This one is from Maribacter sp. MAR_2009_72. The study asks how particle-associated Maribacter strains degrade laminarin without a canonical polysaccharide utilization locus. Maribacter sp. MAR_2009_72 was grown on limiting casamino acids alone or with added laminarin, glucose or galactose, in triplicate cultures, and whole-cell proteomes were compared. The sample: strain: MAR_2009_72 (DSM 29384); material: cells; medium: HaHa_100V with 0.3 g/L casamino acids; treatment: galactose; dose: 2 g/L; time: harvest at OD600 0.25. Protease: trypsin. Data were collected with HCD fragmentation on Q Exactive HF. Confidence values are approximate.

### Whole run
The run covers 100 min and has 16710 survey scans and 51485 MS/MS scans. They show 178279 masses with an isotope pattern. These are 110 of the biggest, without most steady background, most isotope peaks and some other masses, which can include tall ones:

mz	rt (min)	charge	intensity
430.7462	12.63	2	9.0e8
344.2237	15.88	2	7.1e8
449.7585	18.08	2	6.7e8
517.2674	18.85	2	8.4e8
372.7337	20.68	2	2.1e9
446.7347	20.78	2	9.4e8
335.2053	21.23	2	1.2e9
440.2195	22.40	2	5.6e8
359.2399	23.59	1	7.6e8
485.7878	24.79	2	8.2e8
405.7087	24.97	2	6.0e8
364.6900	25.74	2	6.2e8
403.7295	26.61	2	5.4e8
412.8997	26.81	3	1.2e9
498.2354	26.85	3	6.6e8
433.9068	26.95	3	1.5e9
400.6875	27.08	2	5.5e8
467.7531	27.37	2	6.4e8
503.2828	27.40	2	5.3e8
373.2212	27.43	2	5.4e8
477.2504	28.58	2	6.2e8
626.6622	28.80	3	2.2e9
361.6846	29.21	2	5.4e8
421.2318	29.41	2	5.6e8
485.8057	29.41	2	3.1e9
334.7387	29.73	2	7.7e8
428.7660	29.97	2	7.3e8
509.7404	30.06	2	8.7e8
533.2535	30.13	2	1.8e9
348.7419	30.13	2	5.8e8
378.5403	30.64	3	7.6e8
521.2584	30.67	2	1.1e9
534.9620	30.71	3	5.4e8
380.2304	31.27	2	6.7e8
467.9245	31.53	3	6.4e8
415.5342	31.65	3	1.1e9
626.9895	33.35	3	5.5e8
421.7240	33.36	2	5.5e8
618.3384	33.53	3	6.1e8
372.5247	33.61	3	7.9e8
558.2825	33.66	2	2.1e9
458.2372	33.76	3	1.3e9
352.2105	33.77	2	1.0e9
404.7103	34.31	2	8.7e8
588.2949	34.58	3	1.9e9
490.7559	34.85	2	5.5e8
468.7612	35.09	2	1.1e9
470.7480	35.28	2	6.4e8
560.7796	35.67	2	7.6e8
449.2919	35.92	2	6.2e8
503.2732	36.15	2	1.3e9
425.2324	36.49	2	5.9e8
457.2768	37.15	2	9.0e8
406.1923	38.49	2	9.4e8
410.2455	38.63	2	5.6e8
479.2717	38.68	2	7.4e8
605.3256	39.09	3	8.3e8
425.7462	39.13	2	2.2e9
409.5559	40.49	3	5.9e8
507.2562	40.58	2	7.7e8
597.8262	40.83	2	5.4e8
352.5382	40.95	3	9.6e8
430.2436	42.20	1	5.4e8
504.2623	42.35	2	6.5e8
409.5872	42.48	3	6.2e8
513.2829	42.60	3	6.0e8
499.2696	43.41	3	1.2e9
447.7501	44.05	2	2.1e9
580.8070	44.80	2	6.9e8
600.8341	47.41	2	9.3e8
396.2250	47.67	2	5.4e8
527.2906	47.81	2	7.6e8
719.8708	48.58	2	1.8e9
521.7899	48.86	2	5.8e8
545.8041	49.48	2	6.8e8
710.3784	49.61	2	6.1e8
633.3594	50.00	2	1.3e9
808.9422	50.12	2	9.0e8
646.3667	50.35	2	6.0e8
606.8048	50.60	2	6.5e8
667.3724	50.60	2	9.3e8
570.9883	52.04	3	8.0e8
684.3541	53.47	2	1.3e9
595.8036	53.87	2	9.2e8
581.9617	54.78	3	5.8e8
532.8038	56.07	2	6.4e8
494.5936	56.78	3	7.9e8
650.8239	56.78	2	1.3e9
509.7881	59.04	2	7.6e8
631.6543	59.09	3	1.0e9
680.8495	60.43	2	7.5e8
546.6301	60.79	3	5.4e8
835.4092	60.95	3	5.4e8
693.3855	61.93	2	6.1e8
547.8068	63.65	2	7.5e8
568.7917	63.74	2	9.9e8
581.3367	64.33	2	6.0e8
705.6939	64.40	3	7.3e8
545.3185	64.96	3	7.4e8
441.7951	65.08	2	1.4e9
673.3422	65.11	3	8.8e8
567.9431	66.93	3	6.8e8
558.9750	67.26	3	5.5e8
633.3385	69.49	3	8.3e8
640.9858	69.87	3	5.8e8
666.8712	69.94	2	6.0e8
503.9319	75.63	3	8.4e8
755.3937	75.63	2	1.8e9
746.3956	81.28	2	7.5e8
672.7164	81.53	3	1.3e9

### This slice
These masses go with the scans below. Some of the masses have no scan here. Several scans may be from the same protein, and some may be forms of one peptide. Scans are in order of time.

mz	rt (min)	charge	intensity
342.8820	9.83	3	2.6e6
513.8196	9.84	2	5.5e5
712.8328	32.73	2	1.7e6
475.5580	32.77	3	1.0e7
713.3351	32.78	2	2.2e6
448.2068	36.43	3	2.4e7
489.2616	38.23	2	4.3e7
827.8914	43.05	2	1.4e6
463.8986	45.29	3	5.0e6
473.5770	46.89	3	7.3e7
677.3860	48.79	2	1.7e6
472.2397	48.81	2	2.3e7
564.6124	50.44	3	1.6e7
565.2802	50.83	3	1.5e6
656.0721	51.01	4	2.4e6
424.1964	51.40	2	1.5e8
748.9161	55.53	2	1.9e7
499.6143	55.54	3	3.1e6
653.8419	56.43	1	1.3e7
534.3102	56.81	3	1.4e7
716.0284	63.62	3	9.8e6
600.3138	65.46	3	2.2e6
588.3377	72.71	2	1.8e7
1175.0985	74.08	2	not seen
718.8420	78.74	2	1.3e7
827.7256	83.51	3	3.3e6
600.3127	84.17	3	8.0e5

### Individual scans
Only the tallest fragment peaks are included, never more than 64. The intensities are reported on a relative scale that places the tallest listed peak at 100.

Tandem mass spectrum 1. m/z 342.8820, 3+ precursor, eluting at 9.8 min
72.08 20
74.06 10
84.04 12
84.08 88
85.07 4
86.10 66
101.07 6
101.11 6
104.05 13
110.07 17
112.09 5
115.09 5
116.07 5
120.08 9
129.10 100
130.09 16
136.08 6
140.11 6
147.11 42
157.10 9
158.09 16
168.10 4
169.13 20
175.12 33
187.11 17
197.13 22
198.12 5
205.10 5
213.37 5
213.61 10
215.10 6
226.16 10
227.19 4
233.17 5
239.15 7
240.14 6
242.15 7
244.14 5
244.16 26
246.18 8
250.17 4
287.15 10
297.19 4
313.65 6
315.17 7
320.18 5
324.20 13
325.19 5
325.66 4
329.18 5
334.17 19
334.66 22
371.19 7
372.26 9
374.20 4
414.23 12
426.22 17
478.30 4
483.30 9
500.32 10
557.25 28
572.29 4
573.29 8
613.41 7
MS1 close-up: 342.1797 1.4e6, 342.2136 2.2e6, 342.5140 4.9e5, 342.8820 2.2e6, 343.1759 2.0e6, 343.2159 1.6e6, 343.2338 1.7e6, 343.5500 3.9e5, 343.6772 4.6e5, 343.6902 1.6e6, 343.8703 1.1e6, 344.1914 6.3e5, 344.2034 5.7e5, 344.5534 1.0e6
Peptide: AKDVLQKPK
Probability correct: 0.99
Annotation: 72.08 is immonium V; 74.06 is y1²⁺; 84.04 is immonium Q-NH3; 84.08 is immonium K-NH3; 86.10 is immonium L/I; 101.07 is immonium Q; 101.11 is immonium K; 129.10 is y1-H2O; 130.09 is y1-NH3; 147.11 is y1; 226.16 is y2-H2O; 242.15 is y4-NH3²⁺; 244.16 is y2; 315.17 is b3; 372.26 is y3; 414.23 is b4; 478.30 is y8²⁺; 483.30 is y4-NH3; 500.32 is y4; 613.41 is y5

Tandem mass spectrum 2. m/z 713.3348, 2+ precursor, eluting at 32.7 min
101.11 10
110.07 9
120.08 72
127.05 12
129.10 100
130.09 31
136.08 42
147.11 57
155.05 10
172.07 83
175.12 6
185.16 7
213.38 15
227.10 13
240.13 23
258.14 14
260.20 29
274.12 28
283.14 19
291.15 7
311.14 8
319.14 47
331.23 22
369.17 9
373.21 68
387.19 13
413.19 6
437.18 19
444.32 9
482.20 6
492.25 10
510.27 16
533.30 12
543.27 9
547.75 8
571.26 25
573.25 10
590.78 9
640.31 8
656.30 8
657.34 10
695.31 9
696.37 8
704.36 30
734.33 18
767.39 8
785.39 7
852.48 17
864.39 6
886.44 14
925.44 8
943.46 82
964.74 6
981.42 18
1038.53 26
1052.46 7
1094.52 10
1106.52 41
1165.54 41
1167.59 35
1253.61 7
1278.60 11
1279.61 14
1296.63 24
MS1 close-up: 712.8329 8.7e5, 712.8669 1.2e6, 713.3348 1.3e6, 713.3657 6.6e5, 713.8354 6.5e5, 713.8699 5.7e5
Peptide: GNFYGTQFHPEK isolated at M+1
Probability correct: 0.99
Source protein: Imidazole glycerol phosphate synthase subunit HisH (hisH, A0ABY0UDW2, Maribacter dokdonensis)
Annotation: 101.11 is immonium K; 110.07 is immonium H; 120.08 is immonium F; 129.10 is y1-H2O; 130.09 is y1-NH3; 136.08 is immonium Y; 147.11 is y1; 155.05 is b2-NH3; 172.07 is b2; 227.10 is int PE; 258.14 is y2-H2O; 283.14 is int FY-CO; 291.15 is a3; 311.14 is int FY; 319.14 is b3; 373.21 is y3; 413.19 is int QFH; 482.20 is b4; 492.25 is y4-H2O; 510.27 is y4; 640.31 is y5-NH3; 767.39 is y6-H2O; 785.39 is y6; 886.44 is y7; 925.44 is y8-H2O; 943.46 is y8; 1052.46 is b9; 1106.52 is y9; 1253.61 is y10

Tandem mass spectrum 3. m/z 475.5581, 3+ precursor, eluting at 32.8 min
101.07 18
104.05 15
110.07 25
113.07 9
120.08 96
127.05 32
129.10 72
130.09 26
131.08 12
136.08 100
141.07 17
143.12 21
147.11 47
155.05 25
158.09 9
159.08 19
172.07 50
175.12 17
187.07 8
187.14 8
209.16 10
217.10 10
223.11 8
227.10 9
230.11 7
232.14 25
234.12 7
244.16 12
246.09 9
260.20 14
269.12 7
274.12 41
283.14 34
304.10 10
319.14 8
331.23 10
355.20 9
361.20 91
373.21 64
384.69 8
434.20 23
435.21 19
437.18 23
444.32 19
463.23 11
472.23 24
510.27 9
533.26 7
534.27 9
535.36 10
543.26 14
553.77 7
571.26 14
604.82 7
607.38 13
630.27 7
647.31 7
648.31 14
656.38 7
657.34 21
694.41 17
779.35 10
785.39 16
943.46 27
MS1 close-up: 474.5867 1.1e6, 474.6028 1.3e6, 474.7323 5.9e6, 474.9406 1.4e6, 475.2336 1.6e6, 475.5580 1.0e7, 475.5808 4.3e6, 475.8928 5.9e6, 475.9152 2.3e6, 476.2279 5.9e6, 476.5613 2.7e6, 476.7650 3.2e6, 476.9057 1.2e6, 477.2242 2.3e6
Peptide: GNFYGTQFHPEK
Probability correct: 0.99
Source protein: Imidazole glycerol phosphate synthase subunit HisH (hisH, A0ABY0UDW2, Maribacter dokdonensis)
Annotation: 101.07 is immonium Q; 110.07 is immonium H; 120.08 is immonium F; 129.10 is y1-H2O; 130.09 is y1-NH3; 131.08 is int GT-CO; 136.08 is immonium Y; 141.07 is int GT-H2O; 147.11 is y1; 155.05 is b2-NH3; 159.08 is int GT; 172.07 is b2; 227.10 is int PE; 230.11 is int TQ; 319.14 is b3; 355.20 is y3-H2O; 373.21 is y3; 384.69 is y6-NH3²⁺; 435.21 is y7-NH3²⁺; 463.23 is y8-H2O²⁺; 472.23 is y8²⁺; 510.27 is y4; 553.77 is y9²⁺; 657.34 is y5; 785.39 is y6; 943.46 is y8

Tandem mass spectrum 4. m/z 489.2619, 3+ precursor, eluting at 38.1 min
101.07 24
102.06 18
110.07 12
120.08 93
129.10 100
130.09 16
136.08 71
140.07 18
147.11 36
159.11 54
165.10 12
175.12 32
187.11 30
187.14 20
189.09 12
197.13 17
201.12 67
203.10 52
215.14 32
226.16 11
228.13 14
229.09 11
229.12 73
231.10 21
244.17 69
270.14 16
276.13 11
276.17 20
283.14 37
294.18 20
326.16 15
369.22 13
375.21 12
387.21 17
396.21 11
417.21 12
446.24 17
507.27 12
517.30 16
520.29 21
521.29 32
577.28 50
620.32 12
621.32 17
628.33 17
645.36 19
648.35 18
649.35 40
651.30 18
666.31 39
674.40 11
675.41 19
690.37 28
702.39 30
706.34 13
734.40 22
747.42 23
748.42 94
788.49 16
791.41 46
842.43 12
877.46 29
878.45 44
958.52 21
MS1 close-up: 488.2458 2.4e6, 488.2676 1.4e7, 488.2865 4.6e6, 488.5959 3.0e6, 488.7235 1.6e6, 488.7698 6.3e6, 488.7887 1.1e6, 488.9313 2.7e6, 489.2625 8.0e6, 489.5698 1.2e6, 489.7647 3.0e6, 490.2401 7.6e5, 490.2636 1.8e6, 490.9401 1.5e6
Peptide: TEFKEAIQEQIK isolated at M+2
Probability correct: 0.90
Annotation: 101.07 is immonium Q; 102.06 is immonium E; 120.08 is immonium F; 129.10 is y1-H2O; 130.09 is y1-NH3; 147.11 is y1; 203.10 is a2; 231.10 is b2; 517.30 is y4; 628.33 is y5-NH3; 645.36 is y5; 706.34 is b6; 958.52 is y8

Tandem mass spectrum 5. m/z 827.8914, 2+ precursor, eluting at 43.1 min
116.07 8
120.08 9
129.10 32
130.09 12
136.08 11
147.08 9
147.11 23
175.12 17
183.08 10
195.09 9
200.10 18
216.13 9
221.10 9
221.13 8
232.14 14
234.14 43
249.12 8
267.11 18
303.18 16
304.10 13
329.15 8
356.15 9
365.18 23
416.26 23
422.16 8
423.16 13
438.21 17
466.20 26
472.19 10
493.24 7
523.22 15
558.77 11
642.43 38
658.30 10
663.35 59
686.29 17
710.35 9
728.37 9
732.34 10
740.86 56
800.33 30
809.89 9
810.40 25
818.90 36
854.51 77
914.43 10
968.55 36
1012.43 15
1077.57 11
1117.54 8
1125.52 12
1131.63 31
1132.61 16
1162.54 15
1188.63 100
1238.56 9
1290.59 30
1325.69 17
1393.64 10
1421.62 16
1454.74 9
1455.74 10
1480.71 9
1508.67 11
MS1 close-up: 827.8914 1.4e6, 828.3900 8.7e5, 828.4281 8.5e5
Peptide: SSPEEIRDTFQMSK
Probability correct: 0.90
Annotation: 120.08 is immonium F; 129.10 is y1-H2O; 130.09 is y1-NH3; 147.08 is a2; 147.11 is y1; 216.13 is y2-H2O; 234.14 is y2; 356.15 is int PEE; 365.18 is y3; 493.24 is y4; 732.34 is y12-NH3²⁺; 740.86 is y12²⁺; 914.43 is b8; 1162.54 is b10; 1290.59 is b11; 1393.64 is a12; 1421.62 is b12; 1480.71 is y12; 1508.67 is b13

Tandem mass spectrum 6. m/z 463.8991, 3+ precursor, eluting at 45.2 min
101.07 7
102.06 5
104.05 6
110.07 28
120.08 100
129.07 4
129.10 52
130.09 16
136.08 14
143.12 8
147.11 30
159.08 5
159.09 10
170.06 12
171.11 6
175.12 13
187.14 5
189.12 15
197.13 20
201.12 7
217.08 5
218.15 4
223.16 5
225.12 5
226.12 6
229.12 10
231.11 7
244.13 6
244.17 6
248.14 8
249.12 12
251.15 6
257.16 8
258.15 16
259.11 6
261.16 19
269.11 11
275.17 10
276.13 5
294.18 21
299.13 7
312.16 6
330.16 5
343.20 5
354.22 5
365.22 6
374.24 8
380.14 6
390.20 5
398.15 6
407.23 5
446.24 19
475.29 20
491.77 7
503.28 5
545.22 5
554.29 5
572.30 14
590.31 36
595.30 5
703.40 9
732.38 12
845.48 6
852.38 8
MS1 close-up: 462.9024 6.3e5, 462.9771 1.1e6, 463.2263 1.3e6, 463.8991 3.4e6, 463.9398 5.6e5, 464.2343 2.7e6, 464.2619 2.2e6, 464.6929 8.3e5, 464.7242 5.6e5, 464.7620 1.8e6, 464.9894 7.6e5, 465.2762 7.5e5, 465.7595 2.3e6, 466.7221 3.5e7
Peptide: FEMHITQLDQK
Probability correct: 0.99
Annotation: 101.07 is immonium Q; 102.06 is immonium E; 104.05 is immonium M; 110.07 is immonium H; 120.08 is immonium F; 129.10 is y1-H2O; 130.09 is y1-NH3; 147.11 is y1; 249.12 is a2; 257.16 is y2-H2O; 258.15 is y2-NH3; 259.11 is b2-H2O; 275.17 is y2; 343.20 is int ITQ; 380.14 is int EMH-H2O; 390.20 is y3; 398.15 is int EMH; 491.77 is y8²⁺; 503.28 is y4; 545.22 is b4; 732.38 is y6; 845.48 is y7

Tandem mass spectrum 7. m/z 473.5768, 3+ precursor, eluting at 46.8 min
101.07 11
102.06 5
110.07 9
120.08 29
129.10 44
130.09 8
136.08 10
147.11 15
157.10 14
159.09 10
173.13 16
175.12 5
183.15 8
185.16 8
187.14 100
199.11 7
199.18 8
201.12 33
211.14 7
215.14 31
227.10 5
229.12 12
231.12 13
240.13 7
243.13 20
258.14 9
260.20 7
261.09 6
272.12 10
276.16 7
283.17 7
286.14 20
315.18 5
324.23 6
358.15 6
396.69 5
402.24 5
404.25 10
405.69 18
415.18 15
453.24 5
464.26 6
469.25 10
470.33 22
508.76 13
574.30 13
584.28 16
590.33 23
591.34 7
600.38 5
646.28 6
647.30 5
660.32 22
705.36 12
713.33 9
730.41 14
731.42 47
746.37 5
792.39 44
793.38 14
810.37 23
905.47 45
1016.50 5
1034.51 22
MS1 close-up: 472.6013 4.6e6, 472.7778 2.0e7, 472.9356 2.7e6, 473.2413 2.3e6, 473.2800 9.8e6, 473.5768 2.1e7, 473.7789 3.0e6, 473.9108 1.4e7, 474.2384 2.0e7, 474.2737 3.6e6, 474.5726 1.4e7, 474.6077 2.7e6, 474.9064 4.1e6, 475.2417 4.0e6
Peptide: VGDLELSDWKEK
Probability correct: 0.99
Annotation: 102.06 is immonium E; 129.10 is a2; 130.09 is y1-NH3; 147.11 is y1; 157.10 is b2; 159.09 is immonium W; 258.14 is y2-H2O; 272.12 is b3; 276.16 is y2; 286.14 is int GDL; 396.69 is y6²⁺; 404.25 is y3; 415.18 is int GDLE; 453.24 is y7²⁺; 508.76 is y8-H2O²⁺; 574.30 is y9²⁺; 590.33 is y4; 660.32 is y11²⁺; 705.36 is y5; 792.39 is y6; 905.47 is y7; 1016.50 is y8-H2O; 1034.51 is y8
Looks chimeric with: FKHPTPEDFFR, charge 3, m/z 474.24; its peaks: 175.12 is y1; 469.25 is y3; 584.28 is y4; 713.33 is y5; 810.37 is y6

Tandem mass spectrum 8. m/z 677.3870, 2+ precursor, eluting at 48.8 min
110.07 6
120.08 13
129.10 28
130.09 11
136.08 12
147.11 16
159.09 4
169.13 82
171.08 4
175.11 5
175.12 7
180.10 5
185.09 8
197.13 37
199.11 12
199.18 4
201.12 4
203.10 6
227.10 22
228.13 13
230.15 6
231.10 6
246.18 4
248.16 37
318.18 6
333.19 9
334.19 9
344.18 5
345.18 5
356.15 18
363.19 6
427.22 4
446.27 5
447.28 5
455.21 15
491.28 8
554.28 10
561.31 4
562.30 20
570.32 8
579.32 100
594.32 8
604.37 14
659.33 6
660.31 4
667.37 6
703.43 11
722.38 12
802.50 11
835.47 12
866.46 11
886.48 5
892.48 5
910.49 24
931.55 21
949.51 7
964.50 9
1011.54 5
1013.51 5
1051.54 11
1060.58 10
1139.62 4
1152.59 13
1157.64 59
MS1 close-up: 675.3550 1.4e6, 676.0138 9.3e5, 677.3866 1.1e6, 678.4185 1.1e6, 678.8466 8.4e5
Peptide: PVPEEVVLKDTK
Probability correct: 0.99
Annotation: 129.10 is y1-H2O; 130.09 is y1-NH3; 147.11 is y1; 169.13 is a2; 197.13 is b2; 199.11 is int PE-CO; 227.10 is int PE; 230.15 is y2-H2O; 248.16 is y2; 356.15 is int PEE; 363.19 is y3; 455.21 is int VPEE; 491.28 is y4; 554.28 is int PEEVV; 570.32 is y10-H2O²⁺; 579.32 is y10²⁺; 604.37 is y5; 667.37 is int PEEVVL; 703.43 is y6; 802.50 is y7; 931.55 is y8; 1060.58 is y9; 1139.62 is y10-H2O; 1157.64 is y10

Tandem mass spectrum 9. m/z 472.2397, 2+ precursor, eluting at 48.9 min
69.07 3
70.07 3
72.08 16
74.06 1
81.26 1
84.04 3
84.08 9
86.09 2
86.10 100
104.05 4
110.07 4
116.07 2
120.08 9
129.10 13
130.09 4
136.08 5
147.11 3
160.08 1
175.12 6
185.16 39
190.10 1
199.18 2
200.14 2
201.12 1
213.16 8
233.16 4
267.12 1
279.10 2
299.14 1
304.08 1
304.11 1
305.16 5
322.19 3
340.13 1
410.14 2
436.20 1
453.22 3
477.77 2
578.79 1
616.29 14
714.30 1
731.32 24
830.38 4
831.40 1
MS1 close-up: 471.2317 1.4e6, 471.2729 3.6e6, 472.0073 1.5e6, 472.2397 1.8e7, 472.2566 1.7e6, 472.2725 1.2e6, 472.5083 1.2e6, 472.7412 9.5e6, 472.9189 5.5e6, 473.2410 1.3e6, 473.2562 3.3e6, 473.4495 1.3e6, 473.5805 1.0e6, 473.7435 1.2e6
Peptide: IVDYMFR
Probability correct: 0.99
Source protein: tRNA-specific 2-thiouridylase MnmA (mnmA, A0A223V7H5, Maribacter cobaltidurans)
Annotation: 72.08 is immonium V; 86.10 is immonium L/I; 104.05 is immonium M; 120.08 is immonium F; 136.08 is immonium Y; 175.12 is y1; 185.16 is a2; 213.16 is b2; 279.10 is int DY; 305.16 is y2-NH3; 322.19 is y2; 410.14 is int DYM; 436.20 is y3-NH3; 453.22 is y3; 616.29 is y4; 714.30 is y5-NH3; 731.32 is y5; 830.38 is y6

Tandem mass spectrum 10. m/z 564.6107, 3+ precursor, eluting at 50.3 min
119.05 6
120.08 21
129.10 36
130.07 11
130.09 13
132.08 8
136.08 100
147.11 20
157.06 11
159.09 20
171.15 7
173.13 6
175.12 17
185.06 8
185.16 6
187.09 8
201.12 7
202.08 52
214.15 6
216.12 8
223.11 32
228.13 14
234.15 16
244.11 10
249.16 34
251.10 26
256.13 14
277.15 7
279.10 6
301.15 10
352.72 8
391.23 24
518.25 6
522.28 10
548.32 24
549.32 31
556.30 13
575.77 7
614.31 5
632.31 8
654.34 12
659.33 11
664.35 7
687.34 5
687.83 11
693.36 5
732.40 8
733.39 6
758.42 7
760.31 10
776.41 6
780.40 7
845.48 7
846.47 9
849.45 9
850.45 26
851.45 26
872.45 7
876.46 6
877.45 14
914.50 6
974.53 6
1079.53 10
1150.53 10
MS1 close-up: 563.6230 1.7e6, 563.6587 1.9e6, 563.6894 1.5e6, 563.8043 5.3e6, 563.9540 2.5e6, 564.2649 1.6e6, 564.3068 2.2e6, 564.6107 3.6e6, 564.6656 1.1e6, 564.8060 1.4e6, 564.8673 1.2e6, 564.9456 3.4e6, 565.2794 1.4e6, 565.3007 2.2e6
Peptide: SNVQIDYNVHMPFK
Probability correct: 0.99
Annotation: 120.08 is immonium F; 129.10 is y1-H2O; 130.09 is y1-NH3; 136.08 is immonium Y; 147.11 is y1; 185.06 is b2-NH3; 202.08 is b2; 277.15 is y2-NH3; 301.15 is b3; 391.23 is y3; 518.25 is y8²⁺; 522.28 is y4; 575.77 is y9²⁺; 632.31 is y10²⁺; 659.33 is y5; 687.34 is y11-H2O²⁺; 687.83 is y11-NH3²⁺; 872.45 is y7; 1150.53 is y9

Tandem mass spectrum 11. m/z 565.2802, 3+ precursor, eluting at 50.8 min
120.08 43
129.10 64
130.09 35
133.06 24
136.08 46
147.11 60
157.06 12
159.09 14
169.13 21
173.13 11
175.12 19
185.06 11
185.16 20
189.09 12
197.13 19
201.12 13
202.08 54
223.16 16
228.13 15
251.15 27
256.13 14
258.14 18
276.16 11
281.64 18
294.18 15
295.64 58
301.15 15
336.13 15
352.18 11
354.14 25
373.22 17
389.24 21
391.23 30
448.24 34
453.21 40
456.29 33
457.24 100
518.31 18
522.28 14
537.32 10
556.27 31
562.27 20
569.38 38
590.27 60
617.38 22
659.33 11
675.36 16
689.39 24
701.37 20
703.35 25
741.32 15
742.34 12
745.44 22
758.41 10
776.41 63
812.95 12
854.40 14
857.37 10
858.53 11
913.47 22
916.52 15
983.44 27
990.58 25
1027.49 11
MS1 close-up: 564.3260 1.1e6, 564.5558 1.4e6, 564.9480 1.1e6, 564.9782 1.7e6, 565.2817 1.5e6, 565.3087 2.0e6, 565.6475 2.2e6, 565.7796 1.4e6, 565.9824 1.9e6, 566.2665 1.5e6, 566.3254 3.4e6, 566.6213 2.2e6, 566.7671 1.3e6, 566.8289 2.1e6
Peptide: SNVQIDYNVHMPFK isolated at M+2
Probability correct: 0.98
Annotation: 120.08 is immonium F; 129.10 is y1-H2O; 130.09 is y1-NH3; 136.08 is immonium Y; 147.11 is y1; 185.06 is b2-NH3; 202.08 is b2; 294.18 is y2; 301.15 is b3; 373.22 is y3-H2O; 391.23 is y3; 522.28 is y4; 659.33 is y5; 758.41 is y6

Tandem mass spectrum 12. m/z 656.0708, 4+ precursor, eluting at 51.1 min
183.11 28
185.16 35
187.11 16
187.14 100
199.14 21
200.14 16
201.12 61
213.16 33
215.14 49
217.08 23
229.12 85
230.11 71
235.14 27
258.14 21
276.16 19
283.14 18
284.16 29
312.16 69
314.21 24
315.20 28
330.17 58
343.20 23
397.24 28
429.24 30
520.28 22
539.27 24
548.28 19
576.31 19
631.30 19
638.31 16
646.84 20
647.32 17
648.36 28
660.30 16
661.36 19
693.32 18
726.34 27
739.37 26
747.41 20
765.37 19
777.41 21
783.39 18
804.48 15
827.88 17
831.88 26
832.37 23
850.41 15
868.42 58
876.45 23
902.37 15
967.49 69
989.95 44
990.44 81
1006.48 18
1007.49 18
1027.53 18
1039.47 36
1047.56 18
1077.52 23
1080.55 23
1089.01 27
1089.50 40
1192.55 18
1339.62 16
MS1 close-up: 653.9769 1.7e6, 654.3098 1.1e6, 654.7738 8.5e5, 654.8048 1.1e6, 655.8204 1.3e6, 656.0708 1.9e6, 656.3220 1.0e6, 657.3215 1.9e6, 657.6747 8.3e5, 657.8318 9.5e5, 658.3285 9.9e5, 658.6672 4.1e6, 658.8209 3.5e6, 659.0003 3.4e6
Peptide: IDTIVVSTQHDAFDANDEKMLEK isolated at M+2
Probability correct: 0.99
Annotation: 201.12 is a2; 229.12 is b2; 258.14 is y2-H2O; 276.16 is y2; 312.16 is b3-H2O; 314.21 is int TIV; 330.17 is b3; 520.28 is y4; 539.27 is y9²⁺; 631.30 is y16³⁺; 648.36 is y5; 660.30 is y17³⁺; 693.32 is y18³⁺; 726.34 is y19³⁺; 777.41 is y6; 831.88 is y14²⁺; 989.95 is y17²⁺; 990.44 is y17²⁺ 13C; 1006.48 is y8; 1007.49 is y8 13C; 1039.47 is y18²⁺; 1077.52 is y9; 1089.01 is y19²⁺; 1192.55 is y10; 1339.62 is y11

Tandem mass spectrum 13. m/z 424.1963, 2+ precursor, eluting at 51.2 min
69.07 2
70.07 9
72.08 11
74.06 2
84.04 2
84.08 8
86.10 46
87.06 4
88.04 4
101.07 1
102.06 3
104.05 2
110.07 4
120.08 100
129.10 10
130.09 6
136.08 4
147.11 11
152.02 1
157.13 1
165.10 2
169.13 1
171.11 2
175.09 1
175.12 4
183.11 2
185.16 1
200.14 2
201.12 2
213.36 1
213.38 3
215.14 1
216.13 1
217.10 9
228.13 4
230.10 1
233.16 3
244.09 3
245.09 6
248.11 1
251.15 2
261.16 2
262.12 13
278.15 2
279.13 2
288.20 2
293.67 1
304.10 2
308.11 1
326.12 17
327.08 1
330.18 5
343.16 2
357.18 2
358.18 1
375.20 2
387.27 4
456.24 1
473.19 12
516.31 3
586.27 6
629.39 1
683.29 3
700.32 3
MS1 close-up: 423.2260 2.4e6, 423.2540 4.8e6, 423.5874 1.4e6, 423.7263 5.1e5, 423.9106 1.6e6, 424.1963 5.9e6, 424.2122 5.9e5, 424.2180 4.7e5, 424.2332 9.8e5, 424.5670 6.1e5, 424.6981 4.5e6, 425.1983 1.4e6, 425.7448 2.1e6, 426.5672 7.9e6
Peptide: no confident match

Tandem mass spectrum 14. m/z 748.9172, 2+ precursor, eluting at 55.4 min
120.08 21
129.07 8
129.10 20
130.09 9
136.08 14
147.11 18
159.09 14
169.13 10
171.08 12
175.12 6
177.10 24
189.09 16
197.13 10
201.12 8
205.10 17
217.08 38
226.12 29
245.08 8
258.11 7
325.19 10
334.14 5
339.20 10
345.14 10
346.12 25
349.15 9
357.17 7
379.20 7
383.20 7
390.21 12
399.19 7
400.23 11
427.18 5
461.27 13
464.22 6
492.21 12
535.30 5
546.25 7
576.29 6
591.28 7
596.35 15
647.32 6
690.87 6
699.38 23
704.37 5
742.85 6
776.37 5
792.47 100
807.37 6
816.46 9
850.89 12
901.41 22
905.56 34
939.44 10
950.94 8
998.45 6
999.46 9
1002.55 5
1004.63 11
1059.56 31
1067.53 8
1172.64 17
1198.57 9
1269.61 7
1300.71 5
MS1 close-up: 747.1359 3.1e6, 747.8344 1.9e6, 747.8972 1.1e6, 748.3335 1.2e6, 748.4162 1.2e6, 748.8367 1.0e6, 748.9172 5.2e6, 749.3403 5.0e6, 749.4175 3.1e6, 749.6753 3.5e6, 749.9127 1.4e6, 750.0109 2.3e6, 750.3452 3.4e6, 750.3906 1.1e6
Peptide: VPQIGWNQISNLK
Probability correct: 0.99
Source protein: Imidazole glycerol phosphate synthase subunit HisH (hisH, A0ABY0UDW2, Maribacter dokdonensis)
Annotation: 129.10 is y1-H2O; 130.09 is y1-NH3; 147.11 is y1; 159.09 is immonium W; 169.13 is a2; 197.13 is b2; 325.19 is b3; 339.20 is int PQI; 461.27 is y4; 690.87 is y12-NH3²⁺; 699.38 is y12²⁺; 816.46 is y7; 1002.55 is y8; 1059.56 is y9; 1172.64 is y10; 1300.71 is y11

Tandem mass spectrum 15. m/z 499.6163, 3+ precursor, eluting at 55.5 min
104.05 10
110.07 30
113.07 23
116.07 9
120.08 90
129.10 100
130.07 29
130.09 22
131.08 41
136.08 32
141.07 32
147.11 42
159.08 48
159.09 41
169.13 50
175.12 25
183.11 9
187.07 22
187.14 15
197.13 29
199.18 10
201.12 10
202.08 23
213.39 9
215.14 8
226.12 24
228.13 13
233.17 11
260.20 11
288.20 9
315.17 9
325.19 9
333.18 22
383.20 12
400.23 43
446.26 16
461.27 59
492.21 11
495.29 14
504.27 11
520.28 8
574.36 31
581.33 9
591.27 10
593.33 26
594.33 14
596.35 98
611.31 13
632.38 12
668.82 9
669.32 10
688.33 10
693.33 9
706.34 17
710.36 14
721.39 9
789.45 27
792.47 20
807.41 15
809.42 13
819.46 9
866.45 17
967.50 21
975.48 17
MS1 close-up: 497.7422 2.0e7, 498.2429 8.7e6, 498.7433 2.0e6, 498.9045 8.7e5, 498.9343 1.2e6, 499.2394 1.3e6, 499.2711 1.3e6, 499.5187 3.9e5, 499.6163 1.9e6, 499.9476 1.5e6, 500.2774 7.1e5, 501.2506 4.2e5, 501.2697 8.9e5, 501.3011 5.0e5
The same neutral mass as scan 14, at another charge and at about the same time. Recurring here: that scan's b2, b3, y1 and y4.
Peptide: VPQIGWNQISNLK
Probability correct: 0.90
Source protein: Imidazole glycerol phosphate synthase subunit HisH (hisH, A0ABY0UDW2, Maribacter dokdonensis)
Annotation: 129.10 is y1-H2O; 130.09 is y1-NH3; 147.11 is y1; 159.09 is immonium W; 169.13 is a2; 197.13 is b2; 260.20 is y2; 315.17 is int ISN; 325.19 is b3; 461.27 is y4; 495.29 is b5; 574.36 is y5

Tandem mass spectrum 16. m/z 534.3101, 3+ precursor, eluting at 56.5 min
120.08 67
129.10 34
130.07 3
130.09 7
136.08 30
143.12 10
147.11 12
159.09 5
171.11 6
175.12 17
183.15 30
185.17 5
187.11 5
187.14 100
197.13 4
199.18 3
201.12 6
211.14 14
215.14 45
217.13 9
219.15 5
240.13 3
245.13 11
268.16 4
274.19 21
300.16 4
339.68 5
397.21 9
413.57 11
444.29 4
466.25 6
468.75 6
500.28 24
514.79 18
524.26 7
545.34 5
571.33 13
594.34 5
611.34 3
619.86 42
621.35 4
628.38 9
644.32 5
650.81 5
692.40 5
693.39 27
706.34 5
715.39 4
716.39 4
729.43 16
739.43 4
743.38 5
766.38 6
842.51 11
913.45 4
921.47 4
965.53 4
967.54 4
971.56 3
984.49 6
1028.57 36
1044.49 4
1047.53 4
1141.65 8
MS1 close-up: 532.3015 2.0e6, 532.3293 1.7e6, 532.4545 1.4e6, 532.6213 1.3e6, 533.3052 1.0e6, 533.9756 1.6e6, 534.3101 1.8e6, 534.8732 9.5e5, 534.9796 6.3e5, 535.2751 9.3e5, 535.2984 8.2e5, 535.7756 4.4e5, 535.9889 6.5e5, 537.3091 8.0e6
Peptide: TLFPIGELTKPEVR isolated at M+1
Probability correct: 0.99
Source protein: tRNA-specific 2-thiouridylase MnmA (mnmA, A0A223V7H5, Maribacter cobaltidurans)
Annotation: 120.08 is immonium F; 143.12 is int IG-CO; 171.11 is int IG; 175.12 is y1; 183.15 is int PI-CO; 187.14 is a2; 197.13 is b2-H2O; 211.14 is int PI; 215.14 is b2; 217.13 is int FP-CO; 245.13 is int FP; 268.16 is int PIG; 274.19 is y2; 300.16 is int IGE; 397.21 is int PIGE; 413.57 is y11³⁺; 500.28 is y4; 514.79 is y9²⁺; 571.33 is y10²⁺; 611.34 is int PIGELT; 619.86 is y11²⁺; 628.38 is y5; 693.39 is y12²⁺; 729.43 is y6; 842.51 is y7; 971.56 is y8; 1028.57 is y9; 1141.65 is y10

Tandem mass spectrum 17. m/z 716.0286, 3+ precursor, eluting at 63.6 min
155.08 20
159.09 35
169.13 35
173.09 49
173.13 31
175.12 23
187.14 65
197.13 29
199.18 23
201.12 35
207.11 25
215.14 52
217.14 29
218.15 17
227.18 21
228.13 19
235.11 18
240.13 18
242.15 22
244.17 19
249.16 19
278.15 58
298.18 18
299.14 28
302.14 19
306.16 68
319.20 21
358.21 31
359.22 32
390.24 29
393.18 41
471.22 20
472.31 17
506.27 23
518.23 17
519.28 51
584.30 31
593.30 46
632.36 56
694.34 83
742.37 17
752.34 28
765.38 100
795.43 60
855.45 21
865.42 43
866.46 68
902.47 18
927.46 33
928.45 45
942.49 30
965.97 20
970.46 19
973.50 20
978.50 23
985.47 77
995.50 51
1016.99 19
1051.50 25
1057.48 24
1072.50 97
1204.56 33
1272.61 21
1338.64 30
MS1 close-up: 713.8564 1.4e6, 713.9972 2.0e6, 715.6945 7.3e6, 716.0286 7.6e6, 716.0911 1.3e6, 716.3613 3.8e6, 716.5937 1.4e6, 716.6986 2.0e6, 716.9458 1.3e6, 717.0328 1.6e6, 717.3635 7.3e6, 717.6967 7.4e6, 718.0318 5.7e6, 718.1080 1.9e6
Peptide: ITTAEYKDEVEAYIEATAK isolated at M+1
Probability correct: 0.99
Annotation: 187.14 is a2; 197.13 is b2-H2O; 201.12 is y2-NH3; 215.14 is b2; 218.15 is y2; 298.18 is b3-H2O; 302.14 is int TAE; 319.20 is y3; 390.24 is y4; 519.28 is y5; 632.36 is y6; 795.43 is y7; 866.46 is y8; 965.97 is y17²⁺; 995.50 is y9; 1051.50 is b9; 1338.64 is y12
Looks chimeric with: ATSGATITGLSLSGYATSIDMK, charge 3, m/z 715.70; its peaks: 173.09 is b2; 278.15 is y2; 393.18 is y3; 506.27 is y4; 593.30 is y5; 694.34 is y6; 765.38 is y7; 928.45 is y8; 985.47 is y9; 1072.50 is y10; 1272.61 is y12

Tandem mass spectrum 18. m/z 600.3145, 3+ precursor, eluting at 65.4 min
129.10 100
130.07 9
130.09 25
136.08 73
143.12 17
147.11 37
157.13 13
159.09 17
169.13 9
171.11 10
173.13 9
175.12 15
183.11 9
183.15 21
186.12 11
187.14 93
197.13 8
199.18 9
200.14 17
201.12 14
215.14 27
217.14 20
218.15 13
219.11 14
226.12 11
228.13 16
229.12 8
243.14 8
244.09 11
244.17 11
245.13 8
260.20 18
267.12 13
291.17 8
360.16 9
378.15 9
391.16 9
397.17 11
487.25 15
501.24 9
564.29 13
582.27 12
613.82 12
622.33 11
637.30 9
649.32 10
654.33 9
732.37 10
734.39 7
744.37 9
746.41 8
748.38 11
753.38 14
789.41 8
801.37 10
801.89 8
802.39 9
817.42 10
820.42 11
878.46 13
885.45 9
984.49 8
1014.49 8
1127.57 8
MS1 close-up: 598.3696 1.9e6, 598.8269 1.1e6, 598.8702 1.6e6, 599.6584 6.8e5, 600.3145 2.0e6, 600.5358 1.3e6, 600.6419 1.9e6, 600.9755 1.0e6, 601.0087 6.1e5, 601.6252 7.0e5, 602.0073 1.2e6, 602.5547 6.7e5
Peptide: VPNVEVDVEATQEAVAK isolated at M+1
Probability correct: 0.90
Annotation: 129.10 is y1-H2O; 130.09 is y1-NH3; 147.11 is y1; 169.13 is a2; 197.13 is b2; 200.14 is y2-H2O; 201.12 is y2-NH3; 218.15 is y2; 744.37 is y14²⁺; 746.41 is y7; 753.38 is b7

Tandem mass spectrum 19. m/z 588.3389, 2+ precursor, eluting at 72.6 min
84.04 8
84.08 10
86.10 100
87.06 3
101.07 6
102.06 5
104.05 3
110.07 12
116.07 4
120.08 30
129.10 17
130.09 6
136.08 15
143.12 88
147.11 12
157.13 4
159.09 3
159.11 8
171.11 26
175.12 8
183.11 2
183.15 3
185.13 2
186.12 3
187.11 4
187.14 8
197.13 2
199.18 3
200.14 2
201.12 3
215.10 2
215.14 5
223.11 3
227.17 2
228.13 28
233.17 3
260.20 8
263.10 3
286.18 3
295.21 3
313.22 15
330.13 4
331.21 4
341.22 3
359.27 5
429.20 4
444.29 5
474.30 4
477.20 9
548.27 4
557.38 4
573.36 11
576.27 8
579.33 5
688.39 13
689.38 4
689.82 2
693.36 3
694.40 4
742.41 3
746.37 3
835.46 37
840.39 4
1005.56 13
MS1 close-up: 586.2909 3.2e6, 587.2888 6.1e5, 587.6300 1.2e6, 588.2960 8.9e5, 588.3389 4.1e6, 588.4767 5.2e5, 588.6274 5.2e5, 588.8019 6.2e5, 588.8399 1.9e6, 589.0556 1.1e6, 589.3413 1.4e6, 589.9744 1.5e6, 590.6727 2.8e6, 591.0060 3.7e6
Peptide: GLGIFDVDVIK
Probability correct: 0.99
Source protein: Imidazole glycerol phosphate synthase subunit HisH (hisH, A0ABY0UDW2, Maribacter dokdonensis)
Annotation: 84.08 is immonium K-NH3; 86.10 is immonium L/I; 120.08 is immonium F; 129.10 is y1-H2O; 130.09 is y1-NH3; 143.12 is a2; 147.11 is y1; 171.11 is b2; 187.11 is int DV-CO; 200.14 is a3; 215.10 is int DV; 228.13 is b3; 260.20 is y2; 263.10 is int FD; 313.22 is a4; 330.13 is int DVD; 341.22 is b4; 359.27 is y3; 429.20 is int DVDV; 474.30 is y4; 477.20 is int FDVD; 573.36 is y5; 579.33 is precursor-H2O²⁺; 688.39 is y6; 835.46 is y7; 1005.56 is y9

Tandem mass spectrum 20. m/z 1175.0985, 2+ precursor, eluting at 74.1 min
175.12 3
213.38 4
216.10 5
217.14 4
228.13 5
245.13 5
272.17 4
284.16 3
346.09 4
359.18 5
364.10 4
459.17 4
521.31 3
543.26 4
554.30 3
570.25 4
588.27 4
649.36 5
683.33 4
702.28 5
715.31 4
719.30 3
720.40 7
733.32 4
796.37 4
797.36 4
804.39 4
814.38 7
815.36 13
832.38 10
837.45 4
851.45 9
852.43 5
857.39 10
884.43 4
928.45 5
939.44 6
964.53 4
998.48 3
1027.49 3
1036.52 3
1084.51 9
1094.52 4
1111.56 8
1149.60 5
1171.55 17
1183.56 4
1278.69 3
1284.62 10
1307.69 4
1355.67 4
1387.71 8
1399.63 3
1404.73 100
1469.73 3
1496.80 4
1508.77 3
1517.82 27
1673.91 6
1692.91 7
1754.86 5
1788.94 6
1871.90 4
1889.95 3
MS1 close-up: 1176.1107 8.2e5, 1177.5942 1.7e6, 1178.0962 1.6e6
Peptide: MINTTDGVIPSANAIMAQNLFK
Probability correct: 0.99
Annotation: 216.10 is int NT; 217.14 is a2; 228.13 is int IN; 245.13 is b2; 359.18 is b3; 521.31 is y4; 543.26 is b5-H2O; 554.30 is int PSANAI; 649.36 is y5; 715.31 is b7-H2O; 720.40 is y6; 733.32 is b7; 804.39 is a8; 814.38 is b8-H2O; 815.36 is b8-NH3; 832.38 is b8; 837.45 is y16²⁺; 851.45 is y7; 928.45 is b9-NH3; 964.53 is y8; 1111.56 is b11-H2O; 1149.60 is y10; 1183.56 is b12-NH3; 1307.69 is y12; 1387.71 is y13-NH3; 1404.73 is y13; 1517.82 is y14; 1673.91 is y16; 1788.94 is y17; 1889.95 is y18

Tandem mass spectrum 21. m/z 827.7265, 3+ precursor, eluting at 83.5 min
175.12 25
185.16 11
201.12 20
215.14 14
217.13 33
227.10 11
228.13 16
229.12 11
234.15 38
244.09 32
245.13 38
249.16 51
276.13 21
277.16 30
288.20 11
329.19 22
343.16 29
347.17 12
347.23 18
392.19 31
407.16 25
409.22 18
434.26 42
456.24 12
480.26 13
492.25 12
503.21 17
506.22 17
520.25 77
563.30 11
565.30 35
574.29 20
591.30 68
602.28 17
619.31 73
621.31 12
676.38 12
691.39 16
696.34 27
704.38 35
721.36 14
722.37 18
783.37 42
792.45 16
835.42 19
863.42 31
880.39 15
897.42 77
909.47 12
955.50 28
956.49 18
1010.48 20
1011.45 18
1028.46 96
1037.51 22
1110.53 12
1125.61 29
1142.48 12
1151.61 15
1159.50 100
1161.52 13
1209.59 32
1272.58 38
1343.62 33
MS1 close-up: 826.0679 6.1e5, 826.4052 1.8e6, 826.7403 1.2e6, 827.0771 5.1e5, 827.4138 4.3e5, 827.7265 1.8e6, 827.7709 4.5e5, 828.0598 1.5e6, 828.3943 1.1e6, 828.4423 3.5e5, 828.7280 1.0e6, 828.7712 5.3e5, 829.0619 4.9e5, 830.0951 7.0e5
Peptide: LYDQVPFFQALMMNSMMSLSK
Probability correct: 0.99
Annotation: 201.12 is int SL; 217.13 is int PF-CO; 228.13 is int QV; 234.15 is y2; 244.09 is int DQ; 245.13 is int PF; 249.16 is a2; 276.13 is int FQ; 277.16 is b2; 343.16 is int DQV; 347.17 is int FQA; 347.23 is y3; 392.19 is y7²⁺; 407.16 is int YDQ; 434.26 is y4; 503.21 is b4-NH3; 506.22 is y9-NH3²⁺; 520.25 is int PFFQ; 565.30 is y5; 602.28 is b5-NH3; 619.31 is b5; 696.34 is y6; 704.38 is int PFFQAL; 783.37 is y7; 863.42 is b7; 880.39 is y8-NH3; 897.42 is y8; 1028.46 is y9; 1142.48 is y10-NH3; 1159.50 is y10; 1209.59 is b10; 1272.58 is y11; 1343.62 is y12

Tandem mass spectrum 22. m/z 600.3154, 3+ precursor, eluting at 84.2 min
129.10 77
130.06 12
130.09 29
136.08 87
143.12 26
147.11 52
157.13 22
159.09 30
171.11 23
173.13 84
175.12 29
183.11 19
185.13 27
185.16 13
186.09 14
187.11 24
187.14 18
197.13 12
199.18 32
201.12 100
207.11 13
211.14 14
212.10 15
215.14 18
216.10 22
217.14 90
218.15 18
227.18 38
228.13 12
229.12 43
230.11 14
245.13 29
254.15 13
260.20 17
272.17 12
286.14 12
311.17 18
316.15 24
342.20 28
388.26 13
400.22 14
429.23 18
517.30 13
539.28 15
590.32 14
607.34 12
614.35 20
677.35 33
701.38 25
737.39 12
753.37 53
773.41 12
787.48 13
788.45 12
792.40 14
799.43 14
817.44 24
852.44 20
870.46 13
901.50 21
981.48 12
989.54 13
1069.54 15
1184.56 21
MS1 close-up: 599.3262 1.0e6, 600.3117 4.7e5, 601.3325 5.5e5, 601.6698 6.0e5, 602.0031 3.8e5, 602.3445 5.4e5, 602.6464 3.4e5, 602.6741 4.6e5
Peptide: VPNVEVDVEATQEAVAK isolated at M+1
Probability correct: 0.99
Annotation: 129.10 is y1-H2O; 130.09 is y1-NH3; 147.11 is y1; 197.13 is b2; 201.12 is y2-NH3; 218.15 is y2; 311.17 is b3; 388.26 is y4; 400.22 is y8-H2O²⁺; 517.30 is y5; 539.28 is b5; 753.37 is b7; 792.40 is y15-H2O²⁺; 799.43 is y8-H2O; 817.44 is y8; 852.44 is b8; 981.48 is b9

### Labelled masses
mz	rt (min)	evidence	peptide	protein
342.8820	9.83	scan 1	AKDVLQKPK	-
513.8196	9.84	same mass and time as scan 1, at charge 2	AKDVLQKPK	-
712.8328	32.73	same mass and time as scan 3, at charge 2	GNFYGTQFHPEK	hisH
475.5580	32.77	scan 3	GNFYGTQFHPEK	hisH
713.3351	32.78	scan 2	GNFYGTQFHPEK isolated at M+1	hisH
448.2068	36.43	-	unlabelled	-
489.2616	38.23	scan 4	TEFKEAIQEQIK isolated at M+2	-
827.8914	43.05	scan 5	SSPEEIRDTFQMSK	-
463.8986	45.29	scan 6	FEMHITQLDQK	-
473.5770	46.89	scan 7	VGDLELSDWKEK	-
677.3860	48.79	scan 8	PVPEEVVLKDTK	-
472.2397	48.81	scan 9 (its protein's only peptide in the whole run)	IVDYMFR	mnmA (rests on one peptide)
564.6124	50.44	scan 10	SNVQIDYNVHMPFK	-
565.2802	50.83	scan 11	SNVQIDYNVHMPFK isolated at M+2	-
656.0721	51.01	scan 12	IDTIVVSTQHDAFDANDEKMLEK isolated at M+2	-
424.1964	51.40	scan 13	unlabelled	-
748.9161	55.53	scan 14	VPQIGWNQISNLK	hisH
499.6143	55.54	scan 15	VPQIGWNQISNLK	hisH
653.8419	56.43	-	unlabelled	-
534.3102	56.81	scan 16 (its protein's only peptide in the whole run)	TLFPIGELTKPEVR isolated at M+1	mnmA (rests on one peptide)
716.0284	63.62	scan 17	ITTAEYKDEVEAYIEATAK isolated at M+1	-
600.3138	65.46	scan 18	VPNVEVDVEATQEAVAK isolated at M+1	-
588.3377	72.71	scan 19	GLGIFDVDVIK	hisH
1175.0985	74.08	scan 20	MINTTDGVIPSANAIMAQNLFK	-
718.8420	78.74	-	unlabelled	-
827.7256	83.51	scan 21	LYDQVPFFQALMMNSMMSLSK	-
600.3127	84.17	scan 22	VPNVEVDVEATQEAVAK isolated at M+1	-

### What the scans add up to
- Scans 2, 3, 14, 15 and 19: 3 peptides of Imidazole glycerol phosphate synthase subunit HisH (hisH, A0ABY0UDW2, Maribacter dokdonensis). These scans cover residues 94-104, 111-123 and 167-178 of its 193 residues.
- Scans 9 and 16: 2 peptides of tRNA-specific 2-thiouridylase MnmA (mnmA, A0A223V7H5, Maribacter cobaltidurans). These scans cover residues 80-86 and 168-181 of its 396 residues.